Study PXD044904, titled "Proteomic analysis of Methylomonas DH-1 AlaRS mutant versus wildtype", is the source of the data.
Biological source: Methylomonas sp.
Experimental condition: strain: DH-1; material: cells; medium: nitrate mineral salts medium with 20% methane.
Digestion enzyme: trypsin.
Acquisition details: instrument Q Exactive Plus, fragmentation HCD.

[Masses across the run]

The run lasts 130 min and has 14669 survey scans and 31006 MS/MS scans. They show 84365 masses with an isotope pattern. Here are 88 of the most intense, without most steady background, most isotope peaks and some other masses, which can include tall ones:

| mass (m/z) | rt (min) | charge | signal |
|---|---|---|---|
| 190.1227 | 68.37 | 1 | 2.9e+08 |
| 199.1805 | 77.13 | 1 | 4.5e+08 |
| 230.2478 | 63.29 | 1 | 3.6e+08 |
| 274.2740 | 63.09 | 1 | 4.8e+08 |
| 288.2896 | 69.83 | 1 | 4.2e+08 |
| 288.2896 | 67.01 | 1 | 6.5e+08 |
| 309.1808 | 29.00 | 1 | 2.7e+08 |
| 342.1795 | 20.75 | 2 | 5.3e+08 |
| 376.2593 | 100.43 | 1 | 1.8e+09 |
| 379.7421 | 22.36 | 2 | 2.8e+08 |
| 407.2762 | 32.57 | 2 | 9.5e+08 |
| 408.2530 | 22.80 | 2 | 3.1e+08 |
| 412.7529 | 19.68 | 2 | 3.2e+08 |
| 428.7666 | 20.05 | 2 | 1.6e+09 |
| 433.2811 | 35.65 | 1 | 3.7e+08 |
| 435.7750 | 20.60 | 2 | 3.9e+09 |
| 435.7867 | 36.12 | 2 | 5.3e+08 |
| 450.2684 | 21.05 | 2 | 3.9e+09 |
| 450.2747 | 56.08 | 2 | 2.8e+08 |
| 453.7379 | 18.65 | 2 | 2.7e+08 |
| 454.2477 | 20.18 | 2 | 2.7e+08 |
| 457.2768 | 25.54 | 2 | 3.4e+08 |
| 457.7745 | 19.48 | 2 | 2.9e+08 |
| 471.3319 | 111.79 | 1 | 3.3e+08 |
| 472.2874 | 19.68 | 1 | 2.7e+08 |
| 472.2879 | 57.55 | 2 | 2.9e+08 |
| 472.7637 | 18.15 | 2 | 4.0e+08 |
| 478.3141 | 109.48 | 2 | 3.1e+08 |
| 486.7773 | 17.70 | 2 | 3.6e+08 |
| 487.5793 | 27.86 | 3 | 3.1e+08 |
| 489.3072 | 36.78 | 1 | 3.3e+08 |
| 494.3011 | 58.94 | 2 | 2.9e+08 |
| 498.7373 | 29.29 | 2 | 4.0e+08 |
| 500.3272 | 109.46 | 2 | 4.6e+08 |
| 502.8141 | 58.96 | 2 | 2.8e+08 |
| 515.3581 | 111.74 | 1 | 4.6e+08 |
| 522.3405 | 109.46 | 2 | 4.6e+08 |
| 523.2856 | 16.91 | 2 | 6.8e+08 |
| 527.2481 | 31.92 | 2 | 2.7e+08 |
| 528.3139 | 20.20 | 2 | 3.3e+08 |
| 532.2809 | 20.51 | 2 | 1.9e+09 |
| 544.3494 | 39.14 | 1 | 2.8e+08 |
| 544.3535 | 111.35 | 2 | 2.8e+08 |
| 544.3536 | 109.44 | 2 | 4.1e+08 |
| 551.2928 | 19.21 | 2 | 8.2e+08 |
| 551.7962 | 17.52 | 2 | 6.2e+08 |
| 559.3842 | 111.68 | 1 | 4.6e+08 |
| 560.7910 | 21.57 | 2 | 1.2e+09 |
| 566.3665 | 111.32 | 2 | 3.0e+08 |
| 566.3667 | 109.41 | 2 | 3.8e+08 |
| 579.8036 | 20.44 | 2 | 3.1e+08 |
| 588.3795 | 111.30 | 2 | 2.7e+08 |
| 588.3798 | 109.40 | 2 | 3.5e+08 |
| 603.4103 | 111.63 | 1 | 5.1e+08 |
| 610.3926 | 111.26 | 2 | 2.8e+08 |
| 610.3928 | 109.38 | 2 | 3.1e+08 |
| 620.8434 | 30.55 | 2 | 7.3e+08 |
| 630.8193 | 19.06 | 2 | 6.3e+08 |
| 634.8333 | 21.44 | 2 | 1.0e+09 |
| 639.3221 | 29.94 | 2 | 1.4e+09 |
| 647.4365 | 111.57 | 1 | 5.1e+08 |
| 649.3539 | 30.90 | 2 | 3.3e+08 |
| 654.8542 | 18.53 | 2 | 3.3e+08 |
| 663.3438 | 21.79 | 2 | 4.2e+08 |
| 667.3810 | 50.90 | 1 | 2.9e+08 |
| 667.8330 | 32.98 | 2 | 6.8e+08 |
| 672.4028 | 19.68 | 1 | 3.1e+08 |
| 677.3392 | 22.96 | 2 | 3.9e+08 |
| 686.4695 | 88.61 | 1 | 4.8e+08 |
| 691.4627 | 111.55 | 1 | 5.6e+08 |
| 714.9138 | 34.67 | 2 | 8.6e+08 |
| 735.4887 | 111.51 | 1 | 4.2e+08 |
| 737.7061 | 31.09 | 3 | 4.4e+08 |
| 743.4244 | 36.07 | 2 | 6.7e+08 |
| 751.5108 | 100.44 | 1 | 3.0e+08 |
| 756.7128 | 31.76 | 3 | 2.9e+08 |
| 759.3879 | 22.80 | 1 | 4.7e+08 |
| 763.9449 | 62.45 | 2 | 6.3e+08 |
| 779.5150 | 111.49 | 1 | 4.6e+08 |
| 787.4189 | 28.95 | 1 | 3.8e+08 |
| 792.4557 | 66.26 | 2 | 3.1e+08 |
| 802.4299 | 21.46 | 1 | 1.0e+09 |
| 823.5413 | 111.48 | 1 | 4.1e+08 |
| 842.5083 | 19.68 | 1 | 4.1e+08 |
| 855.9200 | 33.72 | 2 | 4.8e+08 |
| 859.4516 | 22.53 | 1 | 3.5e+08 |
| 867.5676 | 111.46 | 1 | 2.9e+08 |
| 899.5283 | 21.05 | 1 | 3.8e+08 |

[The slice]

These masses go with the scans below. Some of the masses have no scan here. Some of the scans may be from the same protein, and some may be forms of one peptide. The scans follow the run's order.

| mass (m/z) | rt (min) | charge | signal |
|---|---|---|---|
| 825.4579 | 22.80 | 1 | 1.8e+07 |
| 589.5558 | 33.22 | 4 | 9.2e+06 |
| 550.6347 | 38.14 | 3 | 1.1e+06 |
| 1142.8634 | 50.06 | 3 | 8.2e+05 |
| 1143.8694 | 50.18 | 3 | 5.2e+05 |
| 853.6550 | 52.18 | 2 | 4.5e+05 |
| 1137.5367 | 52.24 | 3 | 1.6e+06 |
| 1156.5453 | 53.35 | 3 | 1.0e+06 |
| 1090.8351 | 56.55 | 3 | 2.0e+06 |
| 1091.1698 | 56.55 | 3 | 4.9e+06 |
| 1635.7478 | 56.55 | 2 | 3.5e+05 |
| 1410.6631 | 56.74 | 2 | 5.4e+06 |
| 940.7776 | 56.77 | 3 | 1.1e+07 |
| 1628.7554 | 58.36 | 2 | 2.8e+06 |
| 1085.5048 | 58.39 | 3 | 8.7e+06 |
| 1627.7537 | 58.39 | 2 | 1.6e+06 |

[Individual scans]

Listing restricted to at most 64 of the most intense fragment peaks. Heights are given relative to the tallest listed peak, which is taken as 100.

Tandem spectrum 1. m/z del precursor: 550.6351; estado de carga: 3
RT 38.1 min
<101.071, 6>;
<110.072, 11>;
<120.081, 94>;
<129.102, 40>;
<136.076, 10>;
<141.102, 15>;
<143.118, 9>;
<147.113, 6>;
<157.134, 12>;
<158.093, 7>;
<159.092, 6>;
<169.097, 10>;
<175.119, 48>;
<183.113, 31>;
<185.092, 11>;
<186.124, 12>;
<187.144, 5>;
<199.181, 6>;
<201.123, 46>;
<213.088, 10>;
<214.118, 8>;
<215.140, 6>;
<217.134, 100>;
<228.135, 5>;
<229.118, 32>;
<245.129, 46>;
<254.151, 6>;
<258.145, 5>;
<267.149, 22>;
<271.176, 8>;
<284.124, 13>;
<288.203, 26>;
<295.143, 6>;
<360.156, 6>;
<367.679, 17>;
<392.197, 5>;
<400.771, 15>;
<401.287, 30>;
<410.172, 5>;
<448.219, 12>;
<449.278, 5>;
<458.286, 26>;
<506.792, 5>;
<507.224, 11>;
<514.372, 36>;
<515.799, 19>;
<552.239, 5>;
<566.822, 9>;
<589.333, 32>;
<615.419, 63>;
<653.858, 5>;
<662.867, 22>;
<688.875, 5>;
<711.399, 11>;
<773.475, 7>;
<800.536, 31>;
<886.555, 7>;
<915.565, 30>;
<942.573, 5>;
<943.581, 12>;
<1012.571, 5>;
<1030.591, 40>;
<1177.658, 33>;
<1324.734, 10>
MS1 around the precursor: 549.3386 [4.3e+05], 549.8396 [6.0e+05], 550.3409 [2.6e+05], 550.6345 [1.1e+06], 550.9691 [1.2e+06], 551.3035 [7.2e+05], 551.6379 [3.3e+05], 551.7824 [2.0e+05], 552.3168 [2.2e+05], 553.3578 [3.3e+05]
Likeliest peptide: IDPFFDDK[Carbamidomethyl]TLILR
Chance of being right: 0.90
Marked peaks: 120.081 (imm F); 158.093 (y(1)-NH3); 175.119 (y(1)); 185.092 (internal-DP-CO); 187.144 (internal-TL-CO); 201.123 (a(2)); 213.088 (internal-DP); 215.140 (internal-TL); 217.134 (internal-PF-CO); 229.118 (b(2)); 245.129 (internal-PF); 267.149 (internal-FF-CO); 271.176 (y(2)-NH3); 288.203 (y(2)); 295.143 (internal-FF); 360.156 (internal-DPF); 392.197 (internal-PFF); 400.771 (y(6)++); 401.287 (y(3)); 410.172 (internal-FFD); 449.278 (y(7)-H2O++); 458.286 (y(7)++); 506.792 (y(8)-H2O++); 507.224 (internal-DPFF); 514.372 (y(4)); 515.799 (y(8)++); 589.333 (y(9)++); 615.419 (y(5)); 653.858 (y(10)-H2O++); 662.867 (y(10)++); 711.399 (y(11)++); 800.536 (y(6)); 915.565 (y(7)); 1012.571 (y(8)-H2O); 1030.591 (y(8)); 1177.658 (y(9)); 1324.734 (y(10))

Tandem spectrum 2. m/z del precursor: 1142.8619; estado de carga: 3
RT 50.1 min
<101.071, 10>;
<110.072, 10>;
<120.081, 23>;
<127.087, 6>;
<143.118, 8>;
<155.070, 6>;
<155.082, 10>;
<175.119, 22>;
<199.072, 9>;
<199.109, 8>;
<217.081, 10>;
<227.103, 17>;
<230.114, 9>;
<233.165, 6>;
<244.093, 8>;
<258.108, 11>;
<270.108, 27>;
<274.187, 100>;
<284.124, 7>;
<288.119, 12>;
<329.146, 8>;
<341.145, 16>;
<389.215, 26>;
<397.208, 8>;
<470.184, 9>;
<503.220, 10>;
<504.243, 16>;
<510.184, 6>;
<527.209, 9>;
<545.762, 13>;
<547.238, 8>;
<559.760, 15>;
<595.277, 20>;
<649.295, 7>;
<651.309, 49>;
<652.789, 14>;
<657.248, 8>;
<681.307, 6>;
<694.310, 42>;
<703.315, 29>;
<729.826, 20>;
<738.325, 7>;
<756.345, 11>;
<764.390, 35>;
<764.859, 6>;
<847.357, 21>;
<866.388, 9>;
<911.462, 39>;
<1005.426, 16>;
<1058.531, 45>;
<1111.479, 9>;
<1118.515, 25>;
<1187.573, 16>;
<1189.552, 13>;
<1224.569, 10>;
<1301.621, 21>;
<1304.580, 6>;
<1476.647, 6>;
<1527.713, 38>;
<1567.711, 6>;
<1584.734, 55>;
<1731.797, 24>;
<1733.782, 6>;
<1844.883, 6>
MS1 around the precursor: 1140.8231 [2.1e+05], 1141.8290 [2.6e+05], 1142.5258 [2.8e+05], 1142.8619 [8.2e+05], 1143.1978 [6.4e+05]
Likeliest peptide: RAEAYM[Oxidation]QSTGIADTALFGPENEFFIFDDVR
Chance of being right: 0.90
Marked peaks: 101.071 (imm Q); 120.081 (imm F); 127.087 (internal-GP-CO); 155.082 (internal-GP); 175.119 (y(1)); 199.072 (internal-DT-H2O); 199.109 (internal-PE-CO); 217.081 (internal-DT); 227.103 (internal-PE); 244.093 (internal-EN); 270.108 (internal-ADT-H2O); 274.187 (y(2)); 284.124 (internal-GPE); 288.119 (internal-ADT); 341.145 (internal-PEN); 389.215 (y(3)); 504.243 (y(4)); 547.238 (b(10)-H2O++); 651.309 (y(5)); 738.325 (b(6)); 756.345 (b(14)++); 764.390 (y(6)); 866.388 (b(7)); 911.462 (y(7)); 1058.531 (y(8)); 1111.479 (b(10)); 1187.573 (y(9)); 1224.569 (b(11)); 1301.621 (y(10)); 1527.713 (y(12)); 1567.711 (y(13)-NH3); 1584.734 (y(13)); 1731.797 (y(14)); 1844.883 (y(15))

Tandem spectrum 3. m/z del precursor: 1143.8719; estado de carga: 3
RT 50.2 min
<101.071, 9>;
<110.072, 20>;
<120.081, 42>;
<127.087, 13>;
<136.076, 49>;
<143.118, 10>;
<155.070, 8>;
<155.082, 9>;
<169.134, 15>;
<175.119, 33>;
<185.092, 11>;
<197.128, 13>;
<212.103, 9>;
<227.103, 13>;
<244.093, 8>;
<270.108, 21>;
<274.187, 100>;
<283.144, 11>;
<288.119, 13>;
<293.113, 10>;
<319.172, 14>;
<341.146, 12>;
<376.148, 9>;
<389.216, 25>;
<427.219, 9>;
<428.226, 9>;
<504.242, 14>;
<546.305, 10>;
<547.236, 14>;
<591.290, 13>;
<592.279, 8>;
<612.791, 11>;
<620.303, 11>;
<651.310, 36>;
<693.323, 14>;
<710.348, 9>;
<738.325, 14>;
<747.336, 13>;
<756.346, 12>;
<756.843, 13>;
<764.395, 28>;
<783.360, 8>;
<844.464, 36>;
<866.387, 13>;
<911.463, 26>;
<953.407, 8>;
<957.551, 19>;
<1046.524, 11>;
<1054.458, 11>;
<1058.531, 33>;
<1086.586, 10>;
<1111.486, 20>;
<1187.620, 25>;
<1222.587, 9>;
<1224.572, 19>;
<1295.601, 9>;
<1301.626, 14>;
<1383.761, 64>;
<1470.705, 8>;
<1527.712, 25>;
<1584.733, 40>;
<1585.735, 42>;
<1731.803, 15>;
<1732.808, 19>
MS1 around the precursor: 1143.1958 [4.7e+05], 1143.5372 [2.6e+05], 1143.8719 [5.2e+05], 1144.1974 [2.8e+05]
Likeliest peptide: RAEAYM[Oxidation]QSTGIADTALFGPENEFFIFDDVR at M+3
Chance of being right: 0.99
Marked peaks: 101.071 (imm Q); 120.081 (imm F); 127.087 (internal-GP-CO); 136.076 (imm Y); 155.082 (internal-GP); 175.119 (y(1)); 227.103 (internal-PE); 244.093 (internal-EN); 270.108 (internal-ADT-H2O); 274.187 (y(2)); 288.119 (internal-ADT); 341.146 (internal-PEN); 389.216 (y(3)); 428.226 (b(4)); 504.242 (y(4)); 547.236 (b(10)-H2O++); 591.290 (b(5)); 612.791 (b(11)++); 651.310 (y(5)); 738.325 (b(6)); 747.336 (b(14)-H2O++); 756.346 (b(14)++); 756.843 (b(14)++ isotope); 764.395 (y(6)); 866.387 (b(7)); 911.463 (y(7)); 953.407 (b(8)); 1054.458 (b(9)); 1058.531 (y(8)); 1111.486 (b(10)); 1224.572 (b(11)); 1295.601 (b(12)); 1301.626 (y(10)); 1527.712 (y(12)); 1584.733 (y(13)); 1585.735 (y(13) isotope); 1731.803 (y(14)); 1732.808 (y(14) isotope)

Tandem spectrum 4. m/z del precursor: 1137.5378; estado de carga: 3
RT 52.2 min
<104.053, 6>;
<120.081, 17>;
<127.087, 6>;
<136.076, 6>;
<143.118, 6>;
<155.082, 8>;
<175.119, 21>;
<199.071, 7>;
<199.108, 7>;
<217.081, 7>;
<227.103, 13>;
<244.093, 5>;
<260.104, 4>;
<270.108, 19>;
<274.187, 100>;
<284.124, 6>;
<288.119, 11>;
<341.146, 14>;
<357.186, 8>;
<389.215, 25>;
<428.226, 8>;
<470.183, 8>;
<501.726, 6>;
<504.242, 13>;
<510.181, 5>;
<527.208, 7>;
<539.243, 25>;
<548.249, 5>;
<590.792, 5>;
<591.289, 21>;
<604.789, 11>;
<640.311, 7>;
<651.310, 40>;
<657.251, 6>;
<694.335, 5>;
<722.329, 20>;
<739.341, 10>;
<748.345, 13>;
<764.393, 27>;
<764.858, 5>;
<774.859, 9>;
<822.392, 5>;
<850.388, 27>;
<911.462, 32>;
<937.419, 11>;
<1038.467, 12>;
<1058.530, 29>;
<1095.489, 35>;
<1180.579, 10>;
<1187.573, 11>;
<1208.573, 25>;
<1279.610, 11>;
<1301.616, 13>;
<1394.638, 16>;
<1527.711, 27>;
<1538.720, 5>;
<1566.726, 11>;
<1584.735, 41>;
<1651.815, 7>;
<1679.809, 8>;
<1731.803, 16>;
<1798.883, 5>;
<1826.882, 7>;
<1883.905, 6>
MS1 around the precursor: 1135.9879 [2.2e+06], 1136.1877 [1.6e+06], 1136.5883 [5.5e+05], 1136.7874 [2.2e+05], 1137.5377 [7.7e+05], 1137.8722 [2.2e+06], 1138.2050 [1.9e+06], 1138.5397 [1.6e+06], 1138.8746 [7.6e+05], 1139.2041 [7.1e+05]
Against scan 2, the neutral mass is about 15.97 Da lighter. The peaks in common include that scan's y(6), y(7), y(8), y(9), y(10), y(12), y(13) and y(14). Moved by the same mass, divided by the ion's charge: scan 2's b(10) to 1095.489, b(11) to 1208.573, b(14)++ to 748.345.
Likeliest peptide: RAEAYMQSTGIADTALFGPENEFFIFDDVR
Chance of being right: 0.99
Marked peaks: 104.053 (imm M); 120.081 (imm F); 127.087 (internal-GP-CO); 136.076 (imm Y); 155.082 (internal-GP); 175.119 (y(1)); 199.071 (internal-DT-H2O); 199.108 (internal-PE-CO); 217.081 (internal-DT); 227.103 (internal-PE); 244.093 (internal-EN); 260.104 (internal-MQ); 270.108 (internal-ADT-H2O); 274.187 (y(2)); 284.124 (internal-GPE); 288.119 (internal-ADT); 341.146 (internal-PEN); 357.186 (b(3)); 389.215 (y(3)); 428.226 (b(4)); 504.242 (y(4)); 539.243 (b(10)-H2O++); 548.249 (b(10)++); 591.289 (b(5)); 604.789 (b(11)++); 640.311 (b(12)++); 651.310 (y(5)); 694.335 (a(6)); 722.329 (b(6)); 739.341 (b(14)-H2O++); 748.345 (b(14)++); 764.393 (y(6)); 774.859 (b(15)-H2O++); 822.392 (a(7)); 850.388 (b(7)); 911.462 (y(7)); 937.419 (b(8)); 1038.467 (b(9)); 1058.530 (y(8)); 1095.489 (b(10)); 1180.579 (a(11)); 1187.573 (y(9)); 1208.573 (b(11)); 1279.610 (b(12)); 1301.616 (y(10)); 1394.638 (b(13)); 1527.711 (y(12)); 1538.720 (a(15)); 1566.726 (b(15)); 1584.735 (y(13)); 1651.815 (a(16)); 1679.809 (b(16)); 1731.803 (y(14)); 1798.883 (a(17)); 1826.882 (b(17)); 1883.905 (b(18))

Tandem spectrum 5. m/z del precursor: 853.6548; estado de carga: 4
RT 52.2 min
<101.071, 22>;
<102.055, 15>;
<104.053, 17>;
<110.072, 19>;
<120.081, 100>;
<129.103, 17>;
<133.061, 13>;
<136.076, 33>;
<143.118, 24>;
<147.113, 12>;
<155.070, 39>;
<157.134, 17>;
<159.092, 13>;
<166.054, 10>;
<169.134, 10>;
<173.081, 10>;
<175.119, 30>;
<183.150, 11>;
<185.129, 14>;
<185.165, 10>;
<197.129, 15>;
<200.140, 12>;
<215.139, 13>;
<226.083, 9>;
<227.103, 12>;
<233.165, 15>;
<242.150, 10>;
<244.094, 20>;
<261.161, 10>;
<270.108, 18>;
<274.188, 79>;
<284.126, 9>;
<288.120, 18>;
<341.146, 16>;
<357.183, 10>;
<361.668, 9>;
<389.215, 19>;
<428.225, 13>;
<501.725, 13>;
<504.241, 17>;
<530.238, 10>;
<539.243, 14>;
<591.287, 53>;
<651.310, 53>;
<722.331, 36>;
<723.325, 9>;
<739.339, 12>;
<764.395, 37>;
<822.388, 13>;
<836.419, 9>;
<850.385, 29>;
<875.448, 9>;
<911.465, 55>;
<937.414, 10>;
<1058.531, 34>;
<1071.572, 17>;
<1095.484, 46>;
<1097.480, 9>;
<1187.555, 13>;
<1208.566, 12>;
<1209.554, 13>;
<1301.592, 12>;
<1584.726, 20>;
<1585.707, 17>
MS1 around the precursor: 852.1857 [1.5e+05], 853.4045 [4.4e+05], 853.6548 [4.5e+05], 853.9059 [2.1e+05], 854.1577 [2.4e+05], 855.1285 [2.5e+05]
Likeliest peptide: RAEAYMQSTGIADTALFGPENEFFIFDDVR at M+1
Chance of being right: 0.95
Marked peaks: 101.071 (imm Q); 102.055 (imm E); 104.053 (imm M); 120.081 (imm F); 136.076 (imm Y); 157.134 (internal-IA-CO); 175.119 (y(1)); 185.129 (internal-IA); 226.083 (internal-EN-H2O); 227.103 (internal-PE); 233.165 (internal-LF-CO); 242.150 (internal-GIA); 244.094 (internal-EN); 261.161 (internal-LF); 270.108 (internal-ADT-H2O); 274.188 (y(2)); 284.126 (internal-GPE); 288.120 (internal-ADT); 341.146 (internal-PEN); 357.183 (b(3)); 361.668 (b(6)++); 389.215 (y(3)); 428.225 (b(4)); 504.241 (y(4)); 539.243 (b(10)-H2O++); 591.287 (b(5)); 651.310 (y(5)); 722.331 (b(6)); 739.339 (b(14)-H2O++); 764.395 (y(6)); 822.388 (a(7)); 850.385 (b(7)); 911.465 (y(7)); 937.414 (b(8)); 1058.531 (y(8)); 1095.484 (b(10)); 1187.555 (y(9)); 1208.566 (b(11)); 1584.726 (y(13))

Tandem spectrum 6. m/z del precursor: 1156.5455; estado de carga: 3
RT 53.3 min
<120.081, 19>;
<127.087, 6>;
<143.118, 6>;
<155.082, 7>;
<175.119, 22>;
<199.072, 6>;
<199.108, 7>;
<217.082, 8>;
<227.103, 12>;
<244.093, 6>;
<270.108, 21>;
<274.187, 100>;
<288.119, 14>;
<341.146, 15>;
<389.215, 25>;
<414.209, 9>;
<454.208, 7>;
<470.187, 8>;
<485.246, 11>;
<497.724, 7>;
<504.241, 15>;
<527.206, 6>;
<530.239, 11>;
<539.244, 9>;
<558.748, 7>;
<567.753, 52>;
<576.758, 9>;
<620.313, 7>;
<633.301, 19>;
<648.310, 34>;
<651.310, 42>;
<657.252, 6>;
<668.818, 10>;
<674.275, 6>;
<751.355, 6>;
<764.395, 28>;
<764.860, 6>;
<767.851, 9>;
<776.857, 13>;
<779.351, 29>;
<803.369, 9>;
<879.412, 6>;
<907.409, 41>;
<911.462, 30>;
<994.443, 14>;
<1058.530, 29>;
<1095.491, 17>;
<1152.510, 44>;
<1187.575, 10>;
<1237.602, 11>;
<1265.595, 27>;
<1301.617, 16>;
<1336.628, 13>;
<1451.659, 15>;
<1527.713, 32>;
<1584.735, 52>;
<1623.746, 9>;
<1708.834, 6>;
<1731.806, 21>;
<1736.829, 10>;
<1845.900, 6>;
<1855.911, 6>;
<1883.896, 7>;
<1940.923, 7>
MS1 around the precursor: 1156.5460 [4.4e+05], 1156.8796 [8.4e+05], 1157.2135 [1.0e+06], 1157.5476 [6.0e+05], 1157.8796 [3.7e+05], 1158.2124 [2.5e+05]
Relative to scan 4, this peptide measures about 57.02 Da heavier. Recurring here: scan 4's y(6), y(7), y(8), y(9), y(10), y(12), y(13) and y(14). Shifted by that mass: that scan's b(3) to 414.209, b(4) to 485.246, b(5) to 648.310, b(6) to 779.351, b(7) to 907.409.
Likeliest peptide: [Carbamidomethyl]-RAEAYMQSTGIADTALFGPENEFFIFDDVR
Chance of being right: 0.60
Alternative assignments: RAE[Carbamidomethyl]AYMQSTGIADTALFGPENEFFIFDDVR (prob. 0.05); another sequence or form (prob. 0.35)
The site of the modification is ambiguous.
Marked peaks for the first candidate: 120.081 (imm F); 127.087 (internal-GP-CO); 155.082 (internal-GP); 175.119 (y(1)); 199.072 (internal-DT-H2O); 199.108 (internal-PE-CO); 217.082 (internal-DT); 227.103 (internal-PE); 244.093 (internal-EN); 270.108 (internal-ADT-H2O); 274.187 (y(2)); 288.119 (internal-ADT); 341.146 (internal-PEN); 389.215 (y(3)); 414.209 (b(3)); 454.208 (b(7)++); 470.187 (internal-PENE); 485.246 (b(4)); 497.724 (b(8)++); 504.241 (y(4)); 539.244 (b(9)-H2O++); 567.753 (b(10)-H2O++); 576.758 (b(10)++); 620.313 (a(5)); 633.301 (b(11)++); 648.310 (b(5)); 651.310 (y(5)); 668.818 (b(12)++); 751.355 (a(6)); 764.395 (y(6)); 767.851 (b(14)-H2O++); 776.857 (b(14)++); 779.351 (b(6)); 803.369 (b(15)-H2O++); 879.412 (a(7)); 907.409 (b(7)); 911.462 (y(7)); 994.443 (b(8)); 1058.530 (y(8)); 1095.491 (b(9)); 1152.510 (b(10)); 1187.575 (y(9)); 1237.602 (y(22)++); 1265.595 (b(11)); 1301.617 (y(10)); 1336.628 (b(12)); 1451.659 (b(13)); 1527.713 (y(12)); 1584.735 (y(13)); 1623.746 (b(15)); 1708.834 (a(16)); 1731.806 (y(14)); 1736.829 (b(16)); 1855.911 (a(17)); 1883.896 (b(17)); 1940.923 (b(18))

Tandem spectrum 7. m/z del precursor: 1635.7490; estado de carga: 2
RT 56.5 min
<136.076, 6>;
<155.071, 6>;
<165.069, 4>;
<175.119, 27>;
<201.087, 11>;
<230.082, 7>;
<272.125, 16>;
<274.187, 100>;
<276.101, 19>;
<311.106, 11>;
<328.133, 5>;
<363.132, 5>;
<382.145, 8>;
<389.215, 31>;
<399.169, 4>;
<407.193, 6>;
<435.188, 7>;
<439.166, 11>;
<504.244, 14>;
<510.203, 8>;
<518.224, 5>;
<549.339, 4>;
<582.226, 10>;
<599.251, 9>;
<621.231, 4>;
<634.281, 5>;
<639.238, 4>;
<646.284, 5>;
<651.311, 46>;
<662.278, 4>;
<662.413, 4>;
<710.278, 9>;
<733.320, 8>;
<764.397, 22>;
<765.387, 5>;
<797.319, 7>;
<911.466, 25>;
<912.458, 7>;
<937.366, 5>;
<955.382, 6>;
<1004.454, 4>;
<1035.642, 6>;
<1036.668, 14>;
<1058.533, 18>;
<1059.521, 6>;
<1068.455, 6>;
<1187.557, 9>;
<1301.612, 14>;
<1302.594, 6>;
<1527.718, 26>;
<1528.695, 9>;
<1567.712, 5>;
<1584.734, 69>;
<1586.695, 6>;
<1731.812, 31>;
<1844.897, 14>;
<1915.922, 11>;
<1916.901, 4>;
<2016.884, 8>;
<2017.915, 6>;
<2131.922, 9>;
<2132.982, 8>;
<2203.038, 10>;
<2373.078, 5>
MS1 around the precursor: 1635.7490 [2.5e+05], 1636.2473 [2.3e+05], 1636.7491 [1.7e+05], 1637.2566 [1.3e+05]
Relative to scan 2, this peptide measures about 156.08 Da lighter. Recurring here: scan 2's y(6), y(7), y(8), y(10), y(12), y(13), y(14) and y(15). Shifted by that mass: scan 2's b(10) to 955.382 (b(9) here).
Likeliest peptide: AEAYM[Oxidation]QSTGIADTALFGPENEFFIFDDVR
Chance of being right: 0.99
Marked peaks: 136.076 (imm Y); 175.119 (y(1)); 201.087 (b(2)); 272.125 (b(3)); 274.187 (y(2)); 276.101 (internal-M[Oxidation]Q); 311.106 (internal-YM[Oxidation]); 363.132 (internal-M[Oxidation]QS); 382.145 (internal-AYM[Oxidation]); 389.215 (y(3)); 407.193 (a(4)); 435.188 (b(4)); 439.166 (internal-YM[Oxidation]Q); 504.244 (y(4)); 510.203 (internal-AYM[Oxidation]Q); 518.224 (b(5)-CH4SO); 582.226 (b(5)); 634.281 (y(5)-NH3); 646.284 (b(6)-CH4SO); 651.311 (y(5)); 710.278 (b(6)); 733.320 (b(7)-CH4SO); 764.397 (y(6)); 797.319 (b(7)); 911.466 (y(7)); 937.366 (b(9)-H2O); 955.382 (b(9)); 1058.533 (y(8)); 1068.455 (b(10)); 1301.612 (y(10)); 1527.718 (y(12)); 1567.712 (y(13)-NH3); 1584.734 (y(13)); 1731.812 (y(14)); 1844.897 (y(15)); 1915.922 (y(16)); 2203.038 (y(19))

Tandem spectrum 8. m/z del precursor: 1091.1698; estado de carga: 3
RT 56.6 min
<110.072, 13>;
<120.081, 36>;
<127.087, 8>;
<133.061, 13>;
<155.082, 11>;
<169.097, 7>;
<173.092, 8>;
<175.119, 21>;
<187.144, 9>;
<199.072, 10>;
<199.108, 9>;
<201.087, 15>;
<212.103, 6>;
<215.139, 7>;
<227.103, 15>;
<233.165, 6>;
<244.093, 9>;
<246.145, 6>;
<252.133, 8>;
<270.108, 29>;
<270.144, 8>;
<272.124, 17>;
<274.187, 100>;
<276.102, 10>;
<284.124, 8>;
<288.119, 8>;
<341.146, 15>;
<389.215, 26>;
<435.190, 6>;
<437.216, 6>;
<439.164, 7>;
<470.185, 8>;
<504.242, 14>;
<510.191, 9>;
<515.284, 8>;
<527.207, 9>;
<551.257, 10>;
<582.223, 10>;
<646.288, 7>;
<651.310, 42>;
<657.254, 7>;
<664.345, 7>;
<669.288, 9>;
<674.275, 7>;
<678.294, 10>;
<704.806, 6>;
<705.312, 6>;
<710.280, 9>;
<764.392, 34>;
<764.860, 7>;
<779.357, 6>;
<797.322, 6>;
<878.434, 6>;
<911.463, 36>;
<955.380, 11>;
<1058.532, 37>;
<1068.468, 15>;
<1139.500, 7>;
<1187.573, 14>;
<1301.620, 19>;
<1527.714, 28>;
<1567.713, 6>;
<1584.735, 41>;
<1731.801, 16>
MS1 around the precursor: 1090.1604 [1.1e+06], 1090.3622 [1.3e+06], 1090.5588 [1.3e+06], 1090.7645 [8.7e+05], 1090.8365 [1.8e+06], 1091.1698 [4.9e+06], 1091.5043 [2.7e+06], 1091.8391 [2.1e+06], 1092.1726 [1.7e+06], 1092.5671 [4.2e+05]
Likeliest peptide: AEAYM[Oxidation]QSTGIADTALFGPENEFFIFDDVR at M+1
Chance of being right: 0.99
Marked peaks: 120.081 (imm F); 127.087 (internal-GP-CO); 155.082 (internal-GP); 173.092 (a(2)); 175.119 (y(1)); 199.108 (internal-PE-CO); 201.087 (b(2)); 227.103 (internal-PE); 244.093 (internal-EN); 270.108 (internal-ADT-H2O); 272.124 (b(3)); 274.187 (y(2)); 276.102 (internal-M[Oxidation]Q); 284.124 (internal-GPE); 288.119 (internal-ADT); 341.146 (internal-PEN); 389.215 (y(3)); 435.190 (b(4)); 439.164 (internal-YM[Oxidation]Q); 504.242 (y(4)); 582.223 (b(5)); 646.288 (b(6)-CH4SO); 651.310 (y(5)); 710.280 (b(6)); 764.392 (y(6)); 797.322 (b(7)); 911.463 (y(7)); 955.380 (b(9)); 1058.532 (y(8)); 1068.468 (b(10)); 1139.500 (b(11)); 1187.573 (y(9)); 1301.620 (y(10)); 1527.714 (y(12)); 1567.713 (y(13)-NH3); 1584.735 (y(13)); 1731.801 (y(14))

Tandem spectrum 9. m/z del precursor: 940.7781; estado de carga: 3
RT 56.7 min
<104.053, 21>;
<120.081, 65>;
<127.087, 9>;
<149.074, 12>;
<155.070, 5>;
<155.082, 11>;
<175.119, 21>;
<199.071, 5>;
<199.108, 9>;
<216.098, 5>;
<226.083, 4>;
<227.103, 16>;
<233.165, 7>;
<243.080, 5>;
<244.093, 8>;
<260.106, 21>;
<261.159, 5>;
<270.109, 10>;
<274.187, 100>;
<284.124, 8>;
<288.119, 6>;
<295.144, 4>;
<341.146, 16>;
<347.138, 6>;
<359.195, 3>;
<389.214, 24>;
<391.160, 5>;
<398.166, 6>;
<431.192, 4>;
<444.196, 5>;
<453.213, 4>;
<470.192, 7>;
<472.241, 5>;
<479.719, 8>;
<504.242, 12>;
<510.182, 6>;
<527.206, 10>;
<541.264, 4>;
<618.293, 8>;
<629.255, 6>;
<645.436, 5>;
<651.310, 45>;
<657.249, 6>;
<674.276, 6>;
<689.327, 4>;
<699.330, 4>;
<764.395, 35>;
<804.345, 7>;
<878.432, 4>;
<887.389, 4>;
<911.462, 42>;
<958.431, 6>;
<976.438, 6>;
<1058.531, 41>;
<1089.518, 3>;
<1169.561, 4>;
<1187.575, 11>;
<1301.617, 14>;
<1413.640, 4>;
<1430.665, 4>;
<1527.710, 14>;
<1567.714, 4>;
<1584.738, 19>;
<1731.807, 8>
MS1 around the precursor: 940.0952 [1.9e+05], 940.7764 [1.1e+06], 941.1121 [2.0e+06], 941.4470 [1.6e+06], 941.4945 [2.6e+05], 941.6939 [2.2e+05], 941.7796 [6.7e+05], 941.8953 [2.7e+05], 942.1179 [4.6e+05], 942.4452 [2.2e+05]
Compared with scan 4, the neutral mass is about 590.28 Da lighter. The peaks in common include scan 4's y(6), y(7), y(8), y(9), y(10), y(12), y(13) and y(14). Shifted by that mass: that scan's b(7) to 260.106 (b(2) here), b(8) to 347.138 (b(3) here), b(11) to 618.293 (b(6) here), b(12) to 689.327 (b(7) here), b(15) to 976.438 (b(10) here).
Likeliest peptide: MQSTGIADTALFGPENEFFIFDDVR
Chance of being right: 0.99
Marked peaks: 104.053 (imm M); 120.081 (imm F); 127.087 (internal-GP-CO); 155.082 (internal-GP); 175.119 (y(1)); 199.108 (internal-PE-CO); 216.098 (internal-QS); 226.083 (internal-EN-H2O); 227.103 (internal-PE); 233.165 (internal-LF-CO); 243.080 (b(2)-NH3); 244.093 (internal-EN); 260.106 (b(2)); 261.159 (internal-LF); 270.109 (internal-ADT-H2O); 274.187 (y(2)); 284.124 (internal-GPE); 288.119 (internal-ADT); 295.144 (internal-FF); 341.146 (internal-PEN); 347.138 (b(3)); 359.195 (internal-STGI); 389.214 (y(3)); 391.160 (internal-NEF); 398.166 (internal-GPEN); 431.192 (internal-FGPE); 470.192 (internal-PENE); 504.242 (y(4)); 618.293 (b(6)); 651.310 (y(5)); 689.327 (b(7)); 764.395 (y(6)); 887.389 (b(9)-H2O); 911.462 (y(7)); 958.431 (b(10)-H2O); 976.438 (b(10)); 1058.531 (y(8)); 1089.518 (b(11)); 1169.561 (y(9)-H2O); 1187.575 (y(9)); 1301.617 (y(10)); 1413.640 (y(11)-NH3); 1430.665 (y(11)); 1527.710 (y(12)); 1567.714 (y(13)-NH3); 1584.738 (y(13)); 1731.807 (y(14))

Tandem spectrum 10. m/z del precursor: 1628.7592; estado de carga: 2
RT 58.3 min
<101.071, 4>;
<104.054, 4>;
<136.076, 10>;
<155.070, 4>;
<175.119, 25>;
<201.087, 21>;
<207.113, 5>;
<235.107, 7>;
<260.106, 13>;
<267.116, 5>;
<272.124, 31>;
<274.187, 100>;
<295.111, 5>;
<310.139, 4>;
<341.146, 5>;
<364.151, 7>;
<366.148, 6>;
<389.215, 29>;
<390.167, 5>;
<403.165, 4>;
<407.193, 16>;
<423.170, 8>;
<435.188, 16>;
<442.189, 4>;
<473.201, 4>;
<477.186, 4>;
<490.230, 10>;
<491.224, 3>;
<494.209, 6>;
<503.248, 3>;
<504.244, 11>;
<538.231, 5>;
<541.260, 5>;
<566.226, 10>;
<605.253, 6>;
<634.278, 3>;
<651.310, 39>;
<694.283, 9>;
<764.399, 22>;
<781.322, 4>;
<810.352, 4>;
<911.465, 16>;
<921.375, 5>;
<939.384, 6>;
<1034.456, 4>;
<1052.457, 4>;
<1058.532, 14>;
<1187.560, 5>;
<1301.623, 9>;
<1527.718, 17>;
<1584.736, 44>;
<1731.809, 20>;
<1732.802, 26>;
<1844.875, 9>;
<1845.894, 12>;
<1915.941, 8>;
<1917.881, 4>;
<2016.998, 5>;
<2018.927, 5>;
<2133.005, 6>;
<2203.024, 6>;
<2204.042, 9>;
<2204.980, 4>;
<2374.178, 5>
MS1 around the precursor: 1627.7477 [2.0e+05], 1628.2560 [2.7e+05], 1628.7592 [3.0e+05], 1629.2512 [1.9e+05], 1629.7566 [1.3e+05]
Likeliest peptide: AEAYMQSTGIADTALFGPENEFFIFDDVR at M+2
Chance of being right: 0.99
Marked peaks: 101.071 (imm Q); 104.054 (imm M); 136.076 (imm Y); 175.119 (y(1)); 201.087 (b(2)); 207.113 (internal-AY-CO); 235.107 (internal-AY); 260.106 (internal-MQ); 267.116 (internal-YM-CO); 272.124 (b(3)); 274.187 (y(2)); 295.111 (internal-YM); 341.146 (internal-PEN); 364.151 (internal-EAY); 366.148 (internal-AYM); 389.215 (y(3)); 407.193 (a(4)); 423.170 (internal-YMQ); 435.188 (b(4)); 494.209 (internal-AYMQ); 504.244 (y(4)); 538.231 (a(5)); 566.226 (b(5)); 634.278 (y(5)-NH3); 651.310 (y(5)); 694.283 (b(6)); 764.399 (y(6)); 781.322 (b(7)); 911.465 (y(7)); 921.375 (b(9)-H2O); 939.384 (b(9)); 1034.456 (b(10)-H2O); 1052.457 (b(10)); 1058.532 (y(8)); 1187.560 (y(9)); 1301.623 (y(10)); 1527.718 (y(12)); 1584.736 (y(13)); 1731.809 (y(14)); 1732.802 (y(14) isotope); 1844.875 (y(15)); 1915.941 (y(16)); 2016.998 (y(17)); 2203.024 (y(19)); 2204.042 (y(19) isotope)

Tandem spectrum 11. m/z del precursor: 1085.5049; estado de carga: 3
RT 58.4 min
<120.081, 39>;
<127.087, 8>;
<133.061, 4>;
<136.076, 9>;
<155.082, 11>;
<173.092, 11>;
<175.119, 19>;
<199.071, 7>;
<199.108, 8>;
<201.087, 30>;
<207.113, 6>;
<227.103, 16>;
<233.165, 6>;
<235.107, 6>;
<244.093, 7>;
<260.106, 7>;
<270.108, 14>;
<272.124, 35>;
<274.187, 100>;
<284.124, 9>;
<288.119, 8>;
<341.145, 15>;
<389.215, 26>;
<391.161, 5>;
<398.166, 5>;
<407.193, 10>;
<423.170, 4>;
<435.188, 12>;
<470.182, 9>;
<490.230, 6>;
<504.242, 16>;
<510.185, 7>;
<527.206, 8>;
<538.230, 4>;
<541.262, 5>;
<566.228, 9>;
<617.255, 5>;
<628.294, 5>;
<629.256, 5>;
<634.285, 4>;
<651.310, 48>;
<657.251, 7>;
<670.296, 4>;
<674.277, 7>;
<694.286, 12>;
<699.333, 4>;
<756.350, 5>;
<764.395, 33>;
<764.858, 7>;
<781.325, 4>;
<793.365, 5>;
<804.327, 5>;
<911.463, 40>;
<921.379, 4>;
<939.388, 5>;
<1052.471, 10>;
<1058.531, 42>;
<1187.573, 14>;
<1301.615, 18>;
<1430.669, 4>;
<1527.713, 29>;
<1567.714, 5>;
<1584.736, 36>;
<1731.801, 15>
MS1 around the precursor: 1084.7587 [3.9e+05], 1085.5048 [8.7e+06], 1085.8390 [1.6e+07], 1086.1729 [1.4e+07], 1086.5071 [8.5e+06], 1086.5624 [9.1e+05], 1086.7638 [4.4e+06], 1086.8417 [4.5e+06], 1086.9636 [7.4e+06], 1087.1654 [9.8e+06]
Against scan 7, this peptide measures about 15.99 Da lighter. Recurring here: scan 7's y(5), y(6), y(7), y(8), y(10), y(12), y(13) and y(14). Moved by the same mass: that scan's b(5) to 566.228, b(6) to 694.286, b(7) to 781.325, b(9) to 939.388, b(10) to 1052.471.
Likeliest peptide: AEAYMQSTGIADTALFGPENEFFIFDDVR
Chance of being right: 0.99
Marked peaks: 120.081 (imm F); 127.087 (internal-GP-CO); 136.076 (imm Y); 155.082 (internal-GP); 173.092 (a(2)); 175.119 (y(1)); 199.108 (internal-PE-CO); 201.087 (b(2)); 207.113 (internal-AY-CO); 227.103 (internal-PE); 235.107 (internal-AY); 244.093 (internal-EN); 260.106 (internal-MQ); 270.108 (internal-ADT-H2O); 272.124 (b(3)); 274.187 (y(2)); 284.124 (internal-GPE); 288.119 (internal-ADT); 341.145 (internal-PEN); 389.215 (y(3)); 391.161 (internal-NEF); 398.166 (internal-GPEN); 407.193 (a(4)); 423.170 (internal-YMQ); 435.188 (b(4)); 504.242 (y(4)); 538.230 (a(5)); 566.228 (b(5)); 617.255 (internal-PENEF); 634.285 (y(5)-NH3); 651.310 (y(5)); 694.286 (b(6)); 764.395 (y(6)); 781.325 (b(7)); 911.463 (y(7)); 921.379 (b(9)-H2O); 939.388 (b(9)); 1052.471 (b(10)); 1058.531 (y(8)); 1187.573 (y(9)); 1301.615 (y(10)); 1430.669 (y(11)); 1527.713 (y(12)); 1567.714 (y(13)-NH3); 1584.736 (y(13)); 1731.801 (y(14))

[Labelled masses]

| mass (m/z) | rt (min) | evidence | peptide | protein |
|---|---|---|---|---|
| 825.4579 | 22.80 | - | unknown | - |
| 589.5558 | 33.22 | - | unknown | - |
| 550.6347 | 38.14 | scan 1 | IDPFFDDK[Carbamidomethyl]TLILR | glnA |
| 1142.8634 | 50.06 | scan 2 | RAEAYM[Oxidation]QSTGIADTALFGPENEFFIFDDVR | glnA |
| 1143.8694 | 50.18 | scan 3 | RAEAYM[Oxidation]QSTGIADTALFGPENEFFIFDDVR at M+3 | glnA |
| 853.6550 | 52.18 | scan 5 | RAEAYMQSTGIADTALFGPENEFFIFDDVR at M+1 | glnA |
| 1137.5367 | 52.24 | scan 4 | RAEAYMQSTGIADTALFGPENEFFIFDDVR | glnA |
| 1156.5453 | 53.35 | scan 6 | [Carbamidomethyl]-RAEAYMQSTGIADTALFGPENEFFIFDDVR (uncertain) | glnA, if the peptide is right |
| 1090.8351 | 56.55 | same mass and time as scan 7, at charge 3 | AEAYM[Oxidation]QSTGIADTALFGPENEFFIFDDVR | glnA |
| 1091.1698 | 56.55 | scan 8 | AEAYM[Oxidation]QSTGIADTALFGPENEFFIFDDVR at M+1 | glnA |
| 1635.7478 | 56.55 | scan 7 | AEAYM[Oxidation]QSTGIADTALFGPENEFFIFDDVR | glnA |
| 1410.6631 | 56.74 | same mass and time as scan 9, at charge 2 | MQSTGIADTALFGPENEFFIFDDVR | glnA |
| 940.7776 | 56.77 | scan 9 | MQSTGIADTALFGPENEFFIFDDVR | glnA |
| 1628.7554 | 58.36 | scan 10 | AEAYMQSTGIADTALFGPENEFFIFDDVR at M+2 | glnA |
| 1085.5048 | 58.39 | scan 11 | AEAYMQSTGIADTALFGPENEFFIFDDVR | glnA |
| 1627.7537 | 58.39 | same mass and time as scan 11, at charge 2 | AEAYMQSTGIADTALFGPENEFFIFDDVR | glnA |

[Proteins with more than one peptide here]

- Scans 1, 2, 3, 4, 5, 7, 8, 9, 10 and 11: 4 peptides of Glutamine synthetase (glnA, A0A291ILR8, Methylomonas koyamae). These scans cover residues 77-89 and 111-140 of its 469 residues. Scan 6 may belong here too.